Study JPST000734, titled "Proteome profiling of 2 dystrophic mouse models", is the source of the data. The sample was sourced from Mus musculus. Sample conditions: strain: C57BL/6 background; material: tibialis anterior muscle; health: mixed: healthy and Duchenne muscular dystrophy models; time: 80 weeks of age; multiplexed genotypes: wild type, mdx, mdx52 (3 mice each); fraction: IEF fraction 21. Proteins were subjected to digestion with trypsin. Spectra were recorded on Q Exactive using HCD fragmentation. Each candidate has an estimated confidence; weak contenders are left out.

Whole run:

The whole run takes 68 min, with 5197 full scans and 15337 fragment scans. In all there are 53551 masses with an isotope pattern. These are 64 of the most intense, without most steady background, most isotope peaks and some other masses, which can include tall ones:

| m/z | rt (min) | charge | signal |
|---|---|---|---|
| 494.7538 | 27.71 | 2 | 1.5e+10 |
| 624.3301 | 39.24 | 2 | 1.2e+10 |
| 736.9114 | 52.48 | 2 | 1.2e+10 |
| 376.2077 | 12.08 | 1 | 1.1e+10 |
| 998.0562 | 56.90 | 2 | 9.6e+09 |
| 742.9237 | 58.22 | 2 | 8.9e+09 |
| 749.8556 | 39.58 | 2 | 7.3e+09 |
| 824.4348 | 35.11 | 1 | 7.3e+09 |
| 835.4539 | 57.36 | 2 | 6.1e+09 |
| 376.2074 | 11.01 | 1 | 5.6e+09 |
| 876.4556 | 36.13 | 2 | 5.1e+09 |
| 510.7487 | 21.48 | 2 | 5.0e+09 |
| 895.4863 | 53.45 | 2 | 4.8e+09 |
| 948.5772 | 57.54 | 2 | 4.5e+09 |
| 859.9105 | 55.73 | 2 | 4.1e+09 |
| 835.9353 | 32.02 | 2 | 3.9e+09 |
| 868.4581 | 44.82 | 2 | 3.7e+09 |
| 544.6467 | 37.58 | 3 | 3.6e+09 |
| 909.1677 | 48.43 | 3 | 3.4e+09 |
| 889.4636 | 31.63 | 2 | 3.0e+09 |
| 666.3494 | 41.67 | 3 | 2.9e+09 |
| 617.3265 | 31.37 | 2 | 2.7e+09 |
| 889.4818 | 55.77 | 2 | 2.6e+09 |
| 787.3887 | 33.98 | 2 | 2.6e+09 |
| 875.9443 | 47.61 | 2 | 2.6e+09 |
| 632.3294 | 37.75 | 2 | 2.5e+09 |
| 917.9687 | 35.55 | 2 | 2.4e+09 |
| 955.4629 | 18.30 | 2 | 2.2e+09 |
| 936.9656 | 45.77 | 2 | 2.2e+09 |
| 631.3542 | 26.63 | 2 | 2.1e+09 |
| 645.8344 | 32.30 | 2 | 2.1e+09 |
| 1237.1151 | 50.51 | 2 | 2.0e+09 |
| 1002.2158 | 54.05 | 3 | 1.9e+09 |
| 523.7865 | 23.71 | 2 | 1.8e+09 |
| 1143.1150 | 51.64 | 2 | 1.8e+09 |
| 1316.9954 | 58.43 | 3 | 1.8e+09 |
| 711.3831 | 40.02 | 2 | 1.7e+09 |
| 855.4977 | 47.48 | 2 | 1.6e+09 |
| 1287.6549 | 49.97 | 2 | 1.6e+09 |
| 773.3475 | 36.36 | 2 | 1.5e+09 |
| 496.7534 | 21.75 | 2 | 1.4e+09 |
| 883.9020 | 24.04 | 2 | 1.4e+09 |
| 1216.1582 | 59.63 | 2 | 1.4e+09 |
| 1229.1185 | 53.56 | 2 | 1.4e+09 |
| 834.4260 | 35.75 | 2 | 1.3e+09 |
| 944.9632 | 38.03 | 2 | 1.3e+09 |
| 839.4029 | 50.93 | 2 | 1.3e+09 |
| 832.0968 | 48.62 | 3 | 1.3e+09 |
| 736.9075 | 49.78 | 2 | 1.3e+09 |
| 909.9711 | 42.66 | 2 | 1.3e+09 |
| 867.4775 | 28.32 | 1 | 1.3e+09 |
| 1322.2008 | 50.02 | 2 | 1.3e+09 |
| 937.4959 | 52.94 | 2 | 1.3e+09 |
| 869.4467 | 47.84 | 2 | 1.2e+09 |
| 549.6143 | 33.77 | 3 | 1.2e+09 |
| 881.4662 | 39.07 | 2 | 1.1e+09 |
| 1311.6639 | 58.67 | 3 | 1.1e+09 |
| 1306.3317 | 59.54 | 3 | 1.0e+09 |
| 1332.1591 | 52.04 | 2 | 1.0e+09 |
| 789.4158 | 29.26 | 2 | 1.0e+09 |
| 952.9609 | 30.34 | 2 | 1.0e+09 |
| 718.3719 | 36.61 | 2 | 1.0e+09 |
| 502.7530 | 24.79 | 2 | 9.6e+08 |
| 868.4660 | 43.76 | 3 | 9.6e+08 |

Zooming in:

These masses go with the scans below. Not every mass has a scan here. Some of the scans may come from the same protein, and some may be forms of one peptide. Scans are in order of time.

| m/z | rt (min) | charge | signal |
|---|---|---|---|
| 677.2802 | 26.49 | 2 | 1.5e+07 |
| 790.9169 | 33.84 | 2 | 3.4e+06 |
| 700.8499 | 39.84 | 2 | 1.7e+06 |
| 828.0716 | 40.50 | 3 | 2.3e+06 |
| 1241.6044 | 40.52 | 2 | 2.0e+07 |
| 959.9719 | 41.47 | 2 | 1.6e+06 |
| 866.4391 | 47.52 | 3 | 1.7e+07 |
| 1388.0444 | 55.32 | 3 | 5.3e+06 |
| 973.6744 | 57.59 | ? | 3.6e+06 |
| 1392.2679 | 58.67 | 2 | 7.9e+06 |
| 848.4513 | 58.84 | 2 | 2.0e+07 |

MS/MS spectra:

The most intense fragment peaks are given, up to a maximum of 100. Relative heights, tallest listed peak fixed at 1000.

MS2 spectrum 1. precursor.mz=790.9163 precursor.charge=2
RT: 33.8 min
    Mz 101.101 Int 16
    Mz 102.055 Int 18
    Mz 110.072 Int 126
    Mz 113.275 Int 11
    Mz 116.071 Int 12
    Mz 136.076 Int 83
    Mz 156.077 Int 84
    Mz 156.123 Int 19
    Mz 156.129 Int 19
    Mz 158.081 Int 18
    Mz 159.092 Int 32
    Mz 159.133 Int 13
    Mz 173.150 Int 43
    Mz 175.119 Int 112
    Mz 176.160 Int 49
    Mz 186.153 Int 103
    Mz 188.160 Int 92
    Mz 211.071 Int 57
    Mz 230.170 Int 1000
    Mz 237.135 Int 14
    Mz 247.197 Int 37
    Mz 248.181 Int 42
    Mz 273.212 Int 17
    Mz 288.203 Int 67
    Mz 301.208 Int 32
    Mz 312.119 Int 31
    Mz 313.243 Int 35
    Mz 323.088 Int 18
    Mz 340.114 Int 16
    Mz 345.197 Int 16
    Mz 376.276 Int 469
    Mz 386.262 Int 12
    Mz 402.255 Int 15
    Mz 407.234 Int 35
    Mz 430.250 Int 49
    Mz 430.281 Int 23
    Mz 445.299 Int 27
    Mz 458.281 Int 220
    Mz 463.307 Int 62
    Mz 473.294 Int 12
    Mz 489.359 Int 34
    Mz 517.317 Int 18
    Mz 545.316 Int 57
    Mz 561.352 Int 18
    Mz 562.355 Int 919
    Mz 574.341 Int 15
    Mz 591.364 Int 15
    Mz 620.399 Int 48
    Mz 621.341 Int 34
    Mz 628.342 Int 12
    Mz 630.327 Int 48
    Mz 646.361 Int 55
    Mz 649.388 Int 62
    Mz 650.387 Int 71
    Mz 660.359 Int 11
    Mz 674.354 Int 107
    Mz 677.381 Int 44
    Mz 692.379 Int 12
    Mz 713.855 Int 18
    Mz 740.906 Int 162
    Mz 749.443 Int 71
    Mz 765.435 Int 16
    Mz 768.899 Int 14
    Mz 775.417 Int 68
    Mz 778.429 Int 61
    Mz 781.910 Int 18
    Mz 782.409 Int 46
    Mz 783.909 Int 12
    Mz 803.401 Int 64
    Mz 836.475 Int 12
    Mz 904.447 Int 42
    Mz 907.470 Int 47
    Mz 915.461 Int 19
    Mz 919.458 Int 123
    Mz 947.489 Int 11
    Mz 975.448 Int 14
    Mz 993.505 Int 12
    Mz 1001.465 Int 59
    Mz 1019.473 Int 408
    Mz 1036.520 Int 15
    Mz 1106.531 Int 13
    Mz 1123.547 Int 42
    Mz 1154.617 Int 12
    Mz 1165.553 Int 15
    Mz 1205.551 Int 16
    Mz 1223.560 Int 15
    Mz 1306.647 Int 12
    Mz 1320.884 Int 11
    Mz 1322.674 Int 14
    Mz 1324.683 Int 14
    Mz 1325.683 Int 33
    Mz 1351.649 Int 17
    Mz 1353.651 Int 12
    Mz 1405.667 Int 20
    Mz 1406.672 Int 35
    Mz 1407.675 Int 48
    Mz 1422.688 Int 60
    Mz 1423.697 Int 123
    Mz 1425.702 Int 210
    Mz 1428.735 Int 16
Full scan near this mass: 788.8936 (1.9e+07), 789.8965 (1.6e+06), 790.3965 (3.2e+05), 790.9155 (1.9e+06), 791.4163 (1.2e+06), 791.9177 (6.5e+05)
Peptide candidates:
- (tmt)-K(succ)SEETDWK(tmt) | 0.90
Peak labels:
m/z 102.055: imm. E
m/z 159.092: imm. W
m/z 230.170: cleaved tag
m/z 376.276: y(1)
m/z 458.281: b(1)
m/z 517.317: a(2)
m/z 545.316: b(2)
m/z 562.355: y(2)
m/z 646.361: a(3)
m/z 660.359: y(3)-NH3
m/z 674.354: b(3)
m/z 677.381: y(3)
m/z 778.429: y(4)
m/z 781.910: precursor-H2O++
m/z 782.409: precursor-NH3++
m/z 803.401: b(4)
m/z 904.447: b(5)
m/z 907.470: y(5)
m/z 1001.465: b(6)-H2O
m/z 1019.473: b(6)
m/z 1036.520: y(6)
m/z 1106.531: y(7)-NH3
m/z 1123.547: y(7)
m/z 1205.551: b(7)

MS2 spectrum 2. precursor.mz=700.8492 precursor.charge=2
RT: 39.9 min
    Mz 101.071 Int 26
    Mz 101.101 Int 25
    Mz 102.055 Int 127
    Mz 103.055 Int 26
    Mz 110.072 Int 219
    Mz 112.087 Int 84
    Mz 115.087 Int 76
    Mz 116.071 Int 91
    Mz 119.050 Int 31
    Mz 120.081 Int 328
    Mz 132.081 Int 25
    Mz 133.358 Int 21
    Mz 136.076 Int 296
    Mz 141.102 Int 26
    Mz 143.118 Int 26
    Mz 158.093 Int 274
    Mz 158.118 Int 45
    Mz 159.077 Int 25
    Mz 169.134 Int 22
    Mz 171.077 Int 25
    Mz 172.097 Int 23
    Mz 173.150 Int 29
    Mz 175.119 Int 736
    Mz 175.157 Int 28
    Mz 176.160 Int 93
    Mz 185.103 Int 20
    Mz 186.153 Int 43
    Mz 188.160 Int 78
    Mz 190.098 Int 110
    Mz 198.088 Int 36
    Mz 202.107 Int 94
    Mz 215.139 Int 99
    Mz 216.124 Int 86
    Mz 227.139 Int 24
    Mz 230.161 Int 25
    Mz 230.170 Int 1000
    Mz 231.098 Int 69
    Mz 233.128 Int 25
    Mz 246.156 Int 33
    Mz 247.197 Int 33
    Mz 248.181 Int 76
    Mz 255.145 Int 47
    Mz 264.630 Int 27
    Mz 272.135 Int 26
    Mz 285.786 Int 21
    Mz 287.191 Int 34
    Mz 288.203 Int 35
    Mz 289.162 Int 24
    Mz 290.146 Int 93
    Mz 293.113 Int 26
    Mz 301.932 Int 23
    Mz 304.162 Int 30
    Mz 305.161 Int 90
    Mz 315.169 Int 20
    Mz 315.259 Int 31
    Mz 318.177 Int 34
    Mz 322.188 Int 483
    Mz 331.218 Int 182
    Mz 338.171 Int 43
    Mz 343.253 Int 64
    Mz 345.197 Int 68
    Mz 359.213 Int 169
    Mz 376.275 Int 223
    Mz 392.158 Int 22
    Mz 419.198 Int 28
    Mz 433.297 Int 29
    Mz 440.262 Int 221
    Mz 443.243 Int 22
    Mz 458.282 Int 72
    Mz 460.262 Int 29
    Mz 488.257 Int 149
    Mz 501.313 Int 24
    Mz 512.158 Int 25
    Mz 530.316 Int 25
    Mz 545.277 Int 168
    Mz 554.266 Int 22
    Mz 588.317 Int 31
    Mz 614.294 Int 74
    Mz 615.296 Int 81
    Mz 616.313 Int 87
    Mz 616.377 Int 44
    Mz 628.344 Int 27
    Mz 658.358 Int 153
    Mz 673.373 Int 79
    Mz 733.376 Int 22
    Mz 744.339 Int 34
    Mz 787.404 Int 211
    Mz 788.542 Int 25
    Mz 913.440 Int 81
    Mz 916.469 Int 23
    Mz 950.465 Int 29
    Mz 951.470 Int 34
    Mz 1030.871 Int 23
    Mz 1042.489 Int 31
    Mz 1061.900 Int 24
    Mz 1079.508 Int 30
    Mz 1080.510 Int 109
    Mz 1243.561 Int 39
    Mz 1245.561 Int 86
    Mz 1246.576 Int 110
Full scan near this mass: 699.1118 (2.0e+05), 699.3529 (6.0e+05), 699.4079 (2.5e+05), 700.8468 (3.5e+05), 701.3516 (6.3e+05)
Peptide candidates:
- (tmt)-EEGIEYEFR | 0.99
Peak labels:
m/z 102.055: imm. E
m/z 112.087: imm. R-NH3
m/z 120.081: imm. F
m/z 136.076: imm. Y
m/z 158.093: y(1)-NH3
m/z 175.119: y(1)
m/z 230.170: cleaved tag
m/z 293.113: internal-EY
m/z 305.161: y(2)-NH3
m/z 322.188: y(2)
m/z 331.218: a(1)
m/z 359.213: b(1)
m/z 460.262: a(2)
m/z 488.257: b(2)
m/z 545.277: b(3)
m/z 614.294: y(4)
m/z 658.358: b(4)
m/z 787.404: b(5)
m/z 913.440: y(7)
m/z 950.465: b(6)
m/z 951.470: b(6) M+1
m/z 1042.489: y(8)
m/z 1079.508: b(7)

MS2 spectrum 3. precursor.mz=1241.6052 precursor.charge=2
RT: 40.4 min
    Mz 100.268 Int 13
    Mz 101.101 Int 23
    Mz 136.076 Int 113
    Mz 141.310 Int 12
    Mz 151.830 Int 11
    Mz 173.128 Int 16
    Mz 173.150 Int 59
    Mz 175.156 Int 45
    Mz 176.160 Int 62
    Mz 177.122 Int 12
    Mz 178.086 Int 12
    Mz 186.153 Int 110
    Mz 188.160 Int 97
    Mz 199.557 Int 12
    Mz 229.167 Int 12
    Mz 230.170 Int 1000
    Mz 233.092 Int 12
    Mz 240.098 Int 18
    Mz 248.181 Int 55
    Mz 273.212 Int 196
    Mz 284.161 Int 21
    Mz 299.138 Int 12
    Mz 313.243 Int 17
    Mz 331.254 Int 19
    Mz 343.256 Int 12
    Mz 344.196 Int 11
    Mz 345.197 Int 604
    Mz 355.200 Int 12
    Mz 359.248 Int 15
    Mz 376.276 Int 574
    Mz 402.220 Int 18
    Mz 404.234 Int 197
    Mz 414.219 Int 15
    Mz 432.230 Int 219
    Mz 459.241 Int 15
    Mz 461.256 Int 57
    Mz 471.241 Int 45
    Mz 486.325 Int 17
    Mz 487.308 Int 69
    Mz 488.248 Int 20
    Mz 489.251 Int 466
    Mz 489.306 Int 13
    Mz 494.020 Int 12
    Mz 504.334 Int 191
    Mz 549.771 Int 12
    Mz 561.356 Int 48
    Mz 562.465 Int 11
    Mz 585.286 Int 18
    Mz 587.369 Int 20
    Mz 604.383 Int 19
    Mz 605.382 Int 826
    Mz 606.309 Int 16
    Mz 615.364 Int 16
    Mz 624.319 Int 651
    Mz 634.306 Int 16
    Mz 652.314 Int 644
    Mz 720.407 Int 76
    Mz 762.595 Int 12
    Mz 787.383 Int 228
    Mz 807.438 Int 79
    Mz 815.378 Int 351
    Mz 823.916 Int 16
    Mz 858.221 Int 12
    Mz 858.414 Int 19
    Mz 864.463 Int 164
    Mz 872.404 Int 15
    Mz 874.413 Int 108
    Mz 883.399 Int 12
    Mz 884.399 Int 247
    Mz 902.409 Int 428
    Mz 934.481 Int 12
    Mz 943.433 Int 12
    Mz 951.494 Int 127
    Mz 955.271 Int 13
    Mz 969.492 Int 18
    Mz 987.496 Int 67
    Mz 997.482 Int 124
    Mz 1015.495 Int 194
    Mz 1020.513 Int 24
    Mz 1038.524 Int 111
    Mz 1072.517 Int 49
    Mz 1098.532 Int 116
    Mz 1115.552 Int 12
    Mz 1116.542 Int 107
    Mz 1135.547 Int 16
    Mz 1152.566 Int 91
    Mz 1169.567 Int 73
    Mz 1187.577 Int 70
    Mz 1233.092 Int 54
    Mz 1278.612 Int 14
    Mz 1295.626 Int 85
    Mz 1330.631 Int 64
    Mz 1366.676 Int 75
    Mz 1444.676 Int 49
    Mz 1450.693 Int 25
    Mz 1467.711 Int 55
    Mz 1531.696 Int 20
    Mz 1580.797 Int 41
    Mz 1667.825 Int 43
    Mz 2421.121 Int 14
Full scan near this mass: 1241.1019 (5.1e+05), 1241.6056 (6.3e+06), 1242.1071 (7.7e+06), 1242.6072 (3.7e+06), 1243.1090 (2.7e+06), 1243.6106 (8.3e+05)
Peptide candidates:
- (tmt)-DSGYYSLTAE(me)NSSGSDTQK(tmt) | 0.90
Peak labels:
m/z 136.076: imm. Y
m/z 230.170: cleaved tag
m/z 345.197: b(1)
m/z 359.248: y(1)-NH3
m/z 376.276: y(1)
m/z 404.234: a(2)
m/z 414.219: b(2)-H2O
m/z 432.230: b(2)
m/z 461.256: a(3)
m/z 471.241: b(3)-H2O
m/z 486.325: y(2)-H2O
m/z 487.308: y(2)-NH3
m/z 489.251: b(3)
m/z 504.334: y(2)
m/z 587.369: y(3)-H2O
m/z 605.382: y(3)
m/z 624.319: a(4)
m/z 634.306: b(4)-H2O
m/z 652.314: b(4)
m/z 720.407: y(4)
m/z 787.383: a(5)
m/z 807.438: y(5)
m/z 815.378: b(5)
m/z 864.463: y(6)
m/z 874.413: a(6)
m/z 884.399: b(6)-H2O
m/z 902.409: b(6)
m/z 951.494: y(7)
m/z 987.496: a(7)
m/z 997.482: y(16)++
m/z 1015.495: b(7)
m/z 1020.513: y(8)-H2O
m/z 1038.524: y(8)
m/z 1098.532: b(8)-H2O
m/z 1116.542: b(8)
m/z 1135.547: y(9)-NH3
m/z 1152.566: y(9)
m/z 1169.567: b(9)-H2O
m/z 1187.577: b(9)
m/z 1233.092: precursor-NH3++
m/z 1278.612: y(10)-NH3
m/z 1295.626: y(10)
m/z 1330.631: b(10)
m/z 1366.676: y(11)
m/z 1444.676: b(11)
m/z 1450.693: y(12)-NH3
m/z 1467.711: y(12)
m/z 1580.797: y(13)
m/z 1667.825: y(14)

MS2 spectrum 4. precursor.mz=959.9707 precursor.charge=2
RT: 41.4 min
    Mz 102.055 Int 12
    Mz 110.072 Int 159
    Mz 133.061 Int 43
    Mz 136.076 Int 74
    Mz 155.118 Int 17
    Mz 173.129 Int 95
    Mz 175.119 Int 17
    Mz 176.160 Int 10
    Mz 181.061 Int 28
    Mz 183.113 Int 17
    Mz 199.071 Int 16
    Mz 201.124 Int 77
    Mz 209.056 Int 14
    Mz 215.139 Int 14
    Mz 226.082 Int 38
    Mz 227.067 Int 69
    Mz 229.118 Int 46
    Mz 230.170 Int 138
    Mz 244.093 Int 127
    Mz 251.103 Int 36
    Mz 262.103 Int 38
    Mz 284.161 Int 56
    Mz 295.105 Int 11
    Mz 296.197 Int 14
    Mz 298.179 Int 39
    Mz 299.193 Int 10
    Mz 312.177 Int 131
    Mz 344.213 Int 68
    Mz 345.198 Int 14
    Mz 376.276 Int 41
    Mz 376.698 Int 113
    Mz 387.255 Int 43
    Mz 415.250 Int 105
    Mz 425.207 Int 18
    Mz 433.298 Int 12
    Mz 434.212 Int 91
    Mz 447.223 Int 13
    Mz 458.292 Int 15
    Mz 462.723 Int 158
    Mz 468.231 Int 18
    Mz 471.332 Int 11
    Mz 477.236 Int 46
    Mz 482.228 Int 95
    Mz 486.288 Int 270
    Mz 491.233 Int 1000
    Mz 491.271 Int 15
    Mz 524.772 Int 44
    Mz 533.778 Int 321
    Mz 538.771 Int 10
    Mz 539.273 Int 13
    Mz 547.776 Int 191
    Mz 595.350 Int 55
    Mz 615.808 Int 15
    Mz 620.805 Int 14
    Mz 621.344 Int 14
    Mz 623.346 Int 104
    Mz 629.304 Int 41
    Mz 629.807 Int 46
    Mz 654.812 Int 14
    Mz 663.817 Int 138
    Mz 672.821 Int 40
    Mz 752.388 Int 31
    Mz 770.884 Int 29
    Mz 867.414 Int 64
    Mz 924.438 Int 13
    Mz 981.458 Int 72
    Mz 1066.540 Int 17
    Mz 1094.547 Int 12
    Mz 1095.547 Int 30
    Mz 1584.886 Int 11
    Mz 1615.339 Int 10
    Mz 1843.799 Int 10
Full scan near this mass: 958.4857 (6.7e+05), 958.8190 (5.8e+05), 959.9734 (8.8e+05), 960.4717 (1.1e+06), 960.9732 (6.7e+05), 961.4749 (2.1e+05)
Peptide candidates:
- (tmt)-NAAHEDGGIYSLTVEN | 0.99
Peak labels:
m/z 102.055: imm. E
m/z 110.072: imm. H
m/z 133.061: y(1)
m/z 136.076: imm. Y
m/z 173.129: internal-SL-CO
m/z 183.113: internal-SL-H2O
m/z 201.124: internal-SL
m/z 215.139: internal-LT
m/z 229.118: internal-VE
m/z 230.170: cleaved tag
m/z 244.093: y(2)-H2O
m/z 251.103: internal-YS
m/z 262.103: y(2)
m/z 344.213: b(1)
m/z 387.255: a(2)
m/z 415.250: b(2)
m/z 458.292: a(3)
m/z 482.228: b(8)-H2O++
m/z 486.288: b(3)
m/z 491.233: b(8)++
m/z 538.771: b(9)-H2O++
m/z 539.273: b(9)-H2O++ M+1
m/z 547.776: b(9)++
m/z 595.350: a(4)
m/z 623.346: b(4)
m/z 629.304: b(10)++
m/z 629.807: b(10)++ M+1
m/z 663.817: b(11)-H2O++
m/z 672.821: b(11)++
m/z 752.388: b(5)
m/z 770.884: b(13)-H2O++
m/z 867.414: b(6)
m/z 924.438: b(7)
m/z 981.458: b(8)
m/z 1094.547: b(9)

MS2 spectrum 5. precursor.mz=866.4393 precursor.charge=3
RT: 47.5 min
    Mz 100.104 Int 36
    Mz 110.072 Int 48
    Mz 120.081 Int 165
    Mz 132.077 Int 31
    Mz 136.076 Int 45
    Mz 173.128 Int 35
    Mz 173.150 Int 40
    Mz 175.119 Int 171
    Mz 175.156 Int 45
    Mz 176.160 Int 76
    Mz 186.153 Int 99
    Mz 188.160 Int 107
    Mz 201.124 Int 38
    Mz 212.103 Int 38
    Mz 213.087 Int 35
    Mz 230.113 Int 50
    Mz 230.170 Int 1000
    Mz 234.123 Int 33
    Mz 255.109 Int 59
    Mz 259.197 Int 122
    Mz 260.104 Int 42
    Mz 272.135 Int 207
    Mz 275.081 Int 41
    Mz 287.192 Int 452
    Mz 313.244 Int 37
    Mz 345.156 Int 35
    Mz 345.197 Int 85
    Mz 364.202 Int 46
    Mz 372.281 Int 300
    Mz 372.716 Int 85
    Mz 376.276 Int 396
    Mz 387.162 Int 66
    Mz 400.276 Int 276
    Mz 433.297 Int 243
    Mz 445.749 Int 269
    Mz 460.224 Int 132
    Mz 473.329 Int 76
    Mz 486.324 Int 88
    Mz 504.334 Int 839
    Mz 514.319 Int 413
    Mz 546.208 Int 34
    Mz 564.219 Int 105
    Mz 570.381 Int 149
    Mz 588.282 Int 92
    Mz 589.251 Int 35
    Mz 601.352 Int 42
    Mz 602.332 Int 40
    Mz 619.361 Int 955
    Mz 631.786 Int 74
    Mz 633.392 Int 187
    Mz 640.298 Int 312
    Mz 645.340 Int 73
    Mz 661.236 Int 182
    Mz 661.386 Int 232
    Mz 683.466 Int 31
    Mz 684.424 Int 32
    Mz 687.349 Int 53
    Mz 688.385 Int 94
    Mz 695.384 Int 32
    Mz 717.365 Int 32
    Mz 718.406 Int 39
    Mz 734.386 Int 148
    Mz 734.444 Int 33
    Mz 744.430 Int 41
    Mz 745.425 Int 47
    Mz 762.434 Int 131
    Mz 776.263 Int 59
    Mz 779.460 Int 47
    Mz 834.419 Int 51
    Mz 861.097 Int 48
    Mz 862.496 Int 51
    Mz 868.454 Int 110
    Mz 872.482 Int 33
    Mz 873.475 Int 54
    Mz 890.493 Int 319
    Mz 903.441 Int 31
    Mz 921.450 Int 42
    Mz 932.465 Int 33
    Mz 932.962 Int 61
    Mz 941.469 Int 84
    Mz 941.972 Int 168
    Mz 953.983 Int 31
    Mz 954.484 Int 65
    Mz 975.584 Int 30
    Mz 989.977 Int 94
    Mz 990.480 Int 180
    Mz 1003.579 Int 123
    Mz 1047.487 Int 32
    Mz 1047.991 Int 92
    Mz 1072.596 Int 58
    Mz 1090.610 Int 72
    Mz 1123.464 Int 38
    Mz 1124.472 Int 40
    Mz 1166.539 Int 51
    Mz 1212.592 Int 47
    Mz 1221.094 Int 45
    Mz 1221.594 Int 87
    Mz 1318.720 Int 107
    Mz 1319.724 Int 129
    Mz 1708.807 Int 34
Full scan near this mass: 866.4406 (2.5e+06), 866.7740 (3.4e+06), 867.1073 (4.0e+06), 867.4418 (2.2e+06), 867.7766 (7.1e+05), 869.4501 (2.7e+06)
Peptide candidates:
- (tmt)-GINFTQLSIDNC(cam)DRN(deam)DAGK(tmt) | 0.95
Peak labels:
m/z 120.081: imm. F
m/z 173.128: internal-LS-CO
m/z 201.124: internal-LS
m/z 212.103: internal-TQ-H2O
m/z 230.113: internal-TQ
m/z 230.170: cleaved tag
m/z 259.197: a(1)
m/z 272.135: internal-DR
m/z 275.081: internal-NC(cam)
m/z 287.192: b(1)
m/z 372.281: a(2)
m/z 376.276: y(1)
m/z 387.162: internal-DRN(deam)
m/z 400.276: b(2)
m/z 433.297: y(2)
m/z 445.749: y(6)++
m/z 486.324: a(3)
m/z 504.334: y(3)
m/z 514.319: b(3)
m/z 546.208: internal-NC(cam)DR
m/z 601.352: y(4)-H2O
m/z 602.332: y(4)-NH3
m/z 619.361: y(4)
m/z 631.786: y(9)-NH3++
m/z 633.392: a(4)
m/z 640.298: y(9)++
m/z 661.386: b(4)
m/z 717.365: y(5)-NH3
m/z 734.386: y(5)
m/z 734.444: a(5)
m/z 744.430: b(5)-H2O
m/z 762.434: b(5)
m/z 862.496: a(6)
m/z 872.482: b(6)-H2O
m/z 890.493: b(6)
m/z 932.465: b(14)++
m/z 932.962: b(14)++ M+1
m/z 975.584: a(7)
m/z 989.977: b(15)++
m/z 990.480: b(15)++ M+1
m/z 1003.579: b(7)
m/z 1047.487: b(16)++
m/z 1072.596: b(8)-H2O
m/z 1090.610: b(8)
m/z 1318.720: b(10)
m/z 1319.724: b(10) M+1

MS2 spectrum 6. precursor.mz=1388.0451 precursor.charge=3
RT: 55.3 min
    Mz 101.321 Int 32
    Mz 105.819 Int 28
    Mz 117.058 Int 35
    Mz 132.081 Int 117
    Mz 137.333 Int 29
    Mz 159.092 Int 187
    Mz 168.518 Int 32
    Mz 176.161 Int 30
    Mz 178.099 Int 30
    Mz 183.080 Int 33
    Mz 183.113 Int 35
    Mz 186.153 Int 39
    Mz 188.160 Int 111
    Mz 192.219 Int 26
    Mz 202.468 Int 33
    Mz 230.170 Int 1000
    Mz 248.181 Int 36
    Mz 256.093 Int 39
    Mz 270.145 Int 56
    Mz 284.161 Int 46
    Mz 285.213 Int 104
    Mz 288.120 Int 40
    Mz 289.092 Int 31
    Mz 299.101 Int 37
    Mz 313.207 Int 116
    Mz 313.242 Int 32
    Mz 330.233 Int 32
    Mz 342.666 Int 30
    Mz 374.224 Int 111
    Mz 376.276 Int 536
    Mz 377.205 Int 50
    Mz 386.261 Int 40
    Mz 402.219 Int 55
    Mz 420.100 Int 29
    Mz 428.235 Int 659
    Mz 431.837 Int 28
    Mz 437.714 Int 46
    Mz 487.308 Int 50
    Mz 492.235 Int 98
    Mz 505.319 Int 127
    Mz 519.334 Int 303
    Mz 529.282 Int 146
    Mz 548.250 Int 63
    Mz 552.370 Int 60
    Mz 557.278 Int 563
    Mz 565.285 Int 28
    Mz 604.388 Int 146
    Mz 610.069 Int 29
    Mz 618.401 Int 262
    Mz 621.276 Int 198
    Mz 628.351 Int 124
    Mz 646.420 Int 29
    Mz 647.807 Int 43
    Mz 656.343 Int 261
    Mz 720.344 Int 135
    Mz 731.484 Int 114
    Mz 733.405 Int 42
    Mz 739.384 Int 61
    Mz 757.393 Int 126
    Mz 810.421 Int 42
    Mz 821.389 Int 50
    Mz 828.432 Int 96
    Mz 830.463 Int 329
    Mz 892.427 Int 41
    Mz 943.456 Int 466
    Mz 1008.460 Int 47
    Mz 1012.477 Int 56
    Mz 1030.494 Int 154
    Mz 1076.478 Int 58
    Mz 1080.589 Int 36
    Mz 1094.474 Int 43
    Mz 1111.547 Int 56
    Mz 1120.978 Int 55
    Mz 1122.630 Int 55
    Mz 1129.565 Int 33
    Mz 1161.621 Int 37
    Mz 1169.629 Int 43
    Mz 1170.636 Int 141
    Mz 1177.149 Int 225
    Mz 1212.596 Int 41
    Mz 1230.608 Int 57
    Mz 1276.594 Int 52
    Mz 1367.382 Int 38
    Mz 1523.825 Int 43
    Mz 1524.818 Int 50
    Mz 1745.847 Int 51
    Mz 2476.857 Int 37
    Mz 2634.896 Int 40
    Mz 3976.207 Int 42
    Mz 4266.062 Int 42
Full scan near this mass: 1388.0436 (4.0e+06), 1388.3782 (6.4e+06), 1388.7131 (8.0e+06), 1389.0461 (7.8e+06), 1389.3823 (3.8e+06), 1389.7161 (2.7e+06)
Peptide candidates: unassigned

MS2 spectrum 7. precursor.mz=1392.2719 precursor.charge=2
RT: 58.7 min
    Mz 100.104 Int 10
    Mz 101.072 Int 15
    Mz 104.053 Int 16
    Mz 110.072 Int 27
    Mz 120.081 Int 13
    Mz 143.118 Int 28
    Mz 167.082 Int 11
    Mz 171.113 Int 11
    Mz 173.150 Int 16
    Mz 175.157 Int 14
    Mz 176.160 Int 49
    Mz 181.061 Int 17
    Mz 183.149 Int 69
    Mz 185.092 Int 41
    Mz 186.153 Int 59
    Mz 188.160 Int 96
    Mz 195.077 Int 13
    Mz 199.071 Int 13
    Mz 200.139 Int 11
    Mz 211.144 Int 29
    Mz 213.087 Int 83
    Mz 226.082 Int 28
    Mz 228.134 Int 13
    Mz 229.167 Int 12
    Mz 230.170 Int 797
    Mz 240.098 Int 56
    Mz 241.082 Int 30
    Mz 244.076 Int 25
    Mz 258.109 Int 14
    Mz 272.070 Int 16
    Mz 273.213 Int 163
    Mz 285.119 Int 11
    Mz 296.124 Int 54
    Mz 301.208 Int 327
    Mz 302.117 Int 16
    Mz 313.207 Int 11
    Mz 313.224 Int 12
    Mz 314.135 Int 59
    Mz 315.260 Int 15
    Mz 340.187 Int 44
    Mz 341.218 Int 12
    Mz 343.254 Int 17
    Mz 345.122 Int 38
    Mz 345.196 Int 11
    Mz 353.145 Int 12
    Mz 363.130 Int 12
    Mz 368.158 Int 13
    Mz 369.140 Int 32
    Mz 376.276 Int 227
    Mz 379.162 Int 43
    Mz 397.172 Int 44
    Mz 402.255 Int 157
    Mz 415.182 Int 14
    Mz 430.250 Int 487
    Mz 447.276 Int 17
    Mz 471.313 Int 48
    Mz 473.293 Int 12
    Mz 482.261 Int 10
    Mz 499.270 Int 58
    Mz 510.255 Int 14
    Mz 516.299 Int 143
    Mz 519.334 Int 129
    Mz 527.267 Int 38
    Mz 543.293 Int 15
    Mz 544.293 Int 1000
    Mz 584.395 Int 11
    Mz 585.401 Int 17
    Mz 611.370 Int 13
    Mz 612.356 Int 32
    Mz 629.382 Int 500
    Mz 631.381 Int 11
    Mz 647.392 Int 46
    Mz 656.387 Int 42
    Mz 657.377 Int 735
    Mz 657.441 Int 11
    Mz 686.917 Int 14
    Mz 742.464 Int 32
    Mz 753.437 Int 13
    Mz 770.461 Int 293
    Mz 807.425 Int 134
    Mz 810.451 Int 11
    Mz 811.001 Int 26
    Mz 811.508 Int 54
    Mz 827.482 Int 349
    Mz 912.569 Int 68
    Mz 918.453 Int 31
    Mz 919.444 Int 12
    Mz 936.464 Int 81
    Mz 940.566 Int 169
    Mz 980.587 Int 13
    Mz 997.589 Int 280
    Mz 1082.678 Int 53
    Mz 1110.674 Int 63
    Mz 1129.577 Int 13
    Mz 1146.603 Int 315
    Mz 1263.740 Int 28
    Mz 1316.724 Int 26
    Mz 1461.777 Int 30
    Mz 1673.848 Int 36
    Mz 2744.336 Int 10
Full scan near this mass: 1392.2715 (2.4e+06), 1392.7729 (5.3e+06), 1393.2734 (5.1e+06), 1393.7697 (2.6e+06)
Peptide candidates:
- (tmt)-AENIIGLGLPDTTIPIEC(cam)QE(me)K(tmt) | 0.90
Peak labels:
m/z 101.072: imm. Q
m/z 143.118: internal-IG-CO
m/z 171.113: internal-IG
m/z 183.149: internal-LP-CO
m/z 185.092: internal-PD-CO
m/z 200.139: internal-NI-CO
m/z 211.144: internal-LP
m/z 213.087: internal-PD
m/z 228.134: internal-NI
m/z 230.170: cleaved tag
m/z 273.213: a(1)
m/z 296.124: internal-PDT-H2O
m/z 301.208: b(1)
m/z 314.135: internal-PDT
m/z 340.187: internal-PIE
m/z 341.218: internal-NII
m/z 376.276: y(1)
m/z 402.255: a(2)
m/z 415.182: internal-PDTT
m/z 430.250: b(2)
m/z 516.299: a(3)
m/z 519.334: y(2)
m/z 527.267: b(3)-NH3
m/z 544.293: b(3)
m/z 629.382: y(3)-H2O
m/z 647.392: y(3)
m/z 657.377: b(4)
m/z 742.464: a(5)
m/z 753.437: b(5)-NH3
m/z 770.461: b(5)
m/z 807.425: y(4)
m/z 810.451: b(6)-NH3
m/z 827.482: b(6)
m/z 912.569: a(7)
m/z 918.453: y(5)-H2O
m/z 919.444: y(5)-NH3
m/z 936.464: y(5)
m/z 940.566: b(7)
m/z 997.589: b(8)
m/z 1082.678: a(9)
m/z 1110.674: b(9)
m/z 1129.577: y(7)-NH3
m/z 1146.603: y(7)
m/z 1461.777: y(10)
m/z 1673.848: y(12)

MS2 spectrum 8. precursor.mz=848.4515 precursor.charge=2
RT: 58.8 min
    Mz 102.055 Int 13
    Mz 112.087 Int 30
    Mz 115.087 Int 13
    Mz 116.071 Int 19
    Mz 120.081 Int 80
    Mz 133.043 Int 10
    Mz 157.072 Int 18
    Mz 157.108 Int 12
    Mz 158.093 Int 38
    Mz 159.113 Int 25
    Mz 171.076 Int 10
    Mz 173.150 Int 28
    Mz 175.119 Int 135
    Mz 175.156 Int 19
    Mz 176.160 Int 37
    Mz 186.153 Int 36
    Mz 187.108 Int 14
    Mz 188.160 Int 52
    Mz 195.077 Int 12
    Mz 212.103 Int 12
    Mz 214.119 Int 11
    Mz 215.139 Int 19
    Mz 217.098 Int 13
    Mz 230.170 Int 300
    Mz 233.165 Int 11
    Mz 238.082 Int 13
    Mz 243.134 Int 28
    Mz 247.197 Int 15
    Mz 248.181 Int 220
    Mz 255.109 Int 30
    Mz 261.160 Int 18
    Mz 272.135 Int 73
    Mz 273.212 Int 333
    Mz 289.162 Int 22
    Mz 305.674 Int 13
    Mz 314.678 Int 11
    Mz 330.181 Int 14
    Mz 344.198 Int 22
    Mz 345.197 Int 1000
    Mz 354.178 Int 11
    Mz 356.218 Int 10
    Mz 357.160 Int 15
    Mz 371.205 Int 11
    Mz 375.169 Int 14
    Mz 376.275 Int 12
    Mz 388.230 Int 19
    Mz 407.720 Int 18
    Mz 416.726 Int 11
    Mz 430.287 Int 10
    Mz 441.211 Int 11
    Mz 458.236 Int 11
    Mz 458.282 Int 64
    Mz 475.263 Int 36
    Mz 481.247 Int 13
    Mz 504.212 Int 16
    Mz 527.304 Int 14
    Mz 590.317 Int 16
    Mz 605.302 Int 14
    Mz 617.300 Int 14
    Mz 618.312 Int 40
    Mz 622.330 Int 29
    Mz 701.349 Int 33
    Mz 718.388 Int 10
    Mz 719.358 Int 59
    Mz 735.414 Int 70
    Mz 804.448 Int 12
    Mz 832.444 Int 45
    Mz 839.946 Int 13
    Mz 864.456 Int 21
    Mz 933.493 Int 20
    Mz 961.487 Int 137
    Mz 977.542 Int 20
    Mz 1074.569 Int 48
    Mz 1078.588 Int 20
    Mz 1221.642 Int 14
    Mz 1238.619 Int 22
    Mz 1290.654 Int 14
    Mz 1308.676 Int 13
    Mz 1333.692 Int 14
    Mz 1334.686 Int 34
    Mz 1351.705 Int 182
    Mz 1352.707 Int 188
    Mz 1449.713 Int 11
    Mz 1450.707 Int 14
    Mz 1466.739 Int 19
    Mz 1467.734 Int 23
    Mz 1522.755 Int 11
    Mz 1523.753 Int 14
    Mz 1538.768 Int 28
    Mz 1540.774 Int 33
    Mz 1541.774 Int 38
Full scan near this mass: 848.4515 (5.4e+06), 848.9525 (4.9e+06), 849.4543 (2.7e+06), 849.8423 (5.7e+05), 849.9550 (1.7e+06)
Peptide candidates:
- (tmt)-N(deam)LC(cam)TLELFSVNR | 0.99
Peak labels:
m/z 102.055: imm. E
m/z 112.087: imm. R-NH3
m/z 120.081: imm. F
m/z 133.043: imm. C(cam)
m/z 157.108: y(1)-H2O
m/z 158.093: y(1)-NH3
m/z 159.113: internal-SV-CO
m/z 175.119: y(1)
m/z 187.108: internal-SV
m/z 214.119: internal-VN
m/z 215.139: internal-TL
m/z 230.170: cleaved tag
m/z 233.165: internal-LF-CO
m/z 243.134: internal-LE
m/z 261.160: internal-LF
m/z 272.135: y(2)-NH3
m/z 289.162: y(2)
m/z 345.197: b(1)
m/z 356.218: internal-LEL
m/z 357.160: internal-LC(cam)T-H2O
m/z 371.205: y(3)-NH3
m/z 375.169: internal-LC(cam)T
m/z 388.230: y(3)
m/z 430.287: a(2)
m/z 458.236: y(4)-NH3
m/z 458.282: b(2)
m/z 475.263: y(4)
m/z 504.212: internal-C(cam)TLE
m/z 590.317: a(3)
m/z 605.302: y(5)-NH3
m/z 618.312: b(3)
m/z 622.330: y(5)
m/z 701.349: b(4)-H2O
m/z 718.388: y(6)-NH3
m/z 719.358: b(4)
m/z 735.414: y(6)
m/z 804.448: a(5)
m/z 832.444: b(5)
m/z 864.456: y(7)
m/z 933.493: a(6)
m/z 961.487: b(6)
m/z 977.542: y(8)
m/z 1074.569: b(7)
m/z 1078.588: y(9)
m/z 1221.642: b(8)
m/z 1238.619: y(10)
m/z 1290.654: b(9)-H2O
m/z 1308.676: b(9)
m/z 1333.692: y(11)-H2O
m/z 1334.686: y(11)-NH3
m/z 1351.705: y(11)
m/z 1352.707: y(11) M+1

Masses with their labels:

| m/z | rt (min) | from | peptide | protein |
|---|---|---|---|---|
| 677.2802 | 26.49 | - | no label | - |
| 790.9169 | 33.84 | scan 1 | (tmt)-K(succ)SEETDWK(tmt) | Ttn |
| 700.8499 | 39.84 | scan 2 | (tmt)-EEGIEYEFR | Ttn |
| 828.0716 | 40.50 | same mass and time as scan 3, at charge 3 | (tmt)-DSGYYSLTAE(me)NSSGSDTQK(tmt) | Ttn |
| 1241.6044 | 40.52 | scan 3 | (tmt)-DSGYYSLTAE(me)NSSGSDTQK(tmt) | Ttn |
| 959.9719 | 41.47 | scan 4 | (tmt)-NAAHEDGGIYSLTVEN | Ttn |
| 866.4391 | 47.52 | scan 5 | (tmt)-GINFTQLSIDNC(cam)DRN(deam)DAGK(tmt) | Ttn |
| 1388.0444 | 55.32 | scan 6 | no label | - |
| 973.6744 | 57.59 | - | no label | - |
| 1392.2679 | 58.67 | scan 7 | (tmt)-AENIIGLGLPDTTIPIEC(cam)QE(me)K(tmt) | Ttn |
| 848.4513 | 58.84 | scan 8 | (tmt)-N(deam)LC(cam)TLELFSVNR | Ttn |

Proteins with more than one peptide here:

- Scans 1, 2, 3, 4, 5, 7 and 8: 7 peptides of Titin (Ttn, A2ASS6). These scans cover residues 19067-19082, 19273-19293, 20754-20772, 21138-21149, 24195-24203, 25863-25881 and 27913-27920 of its 35213 residues.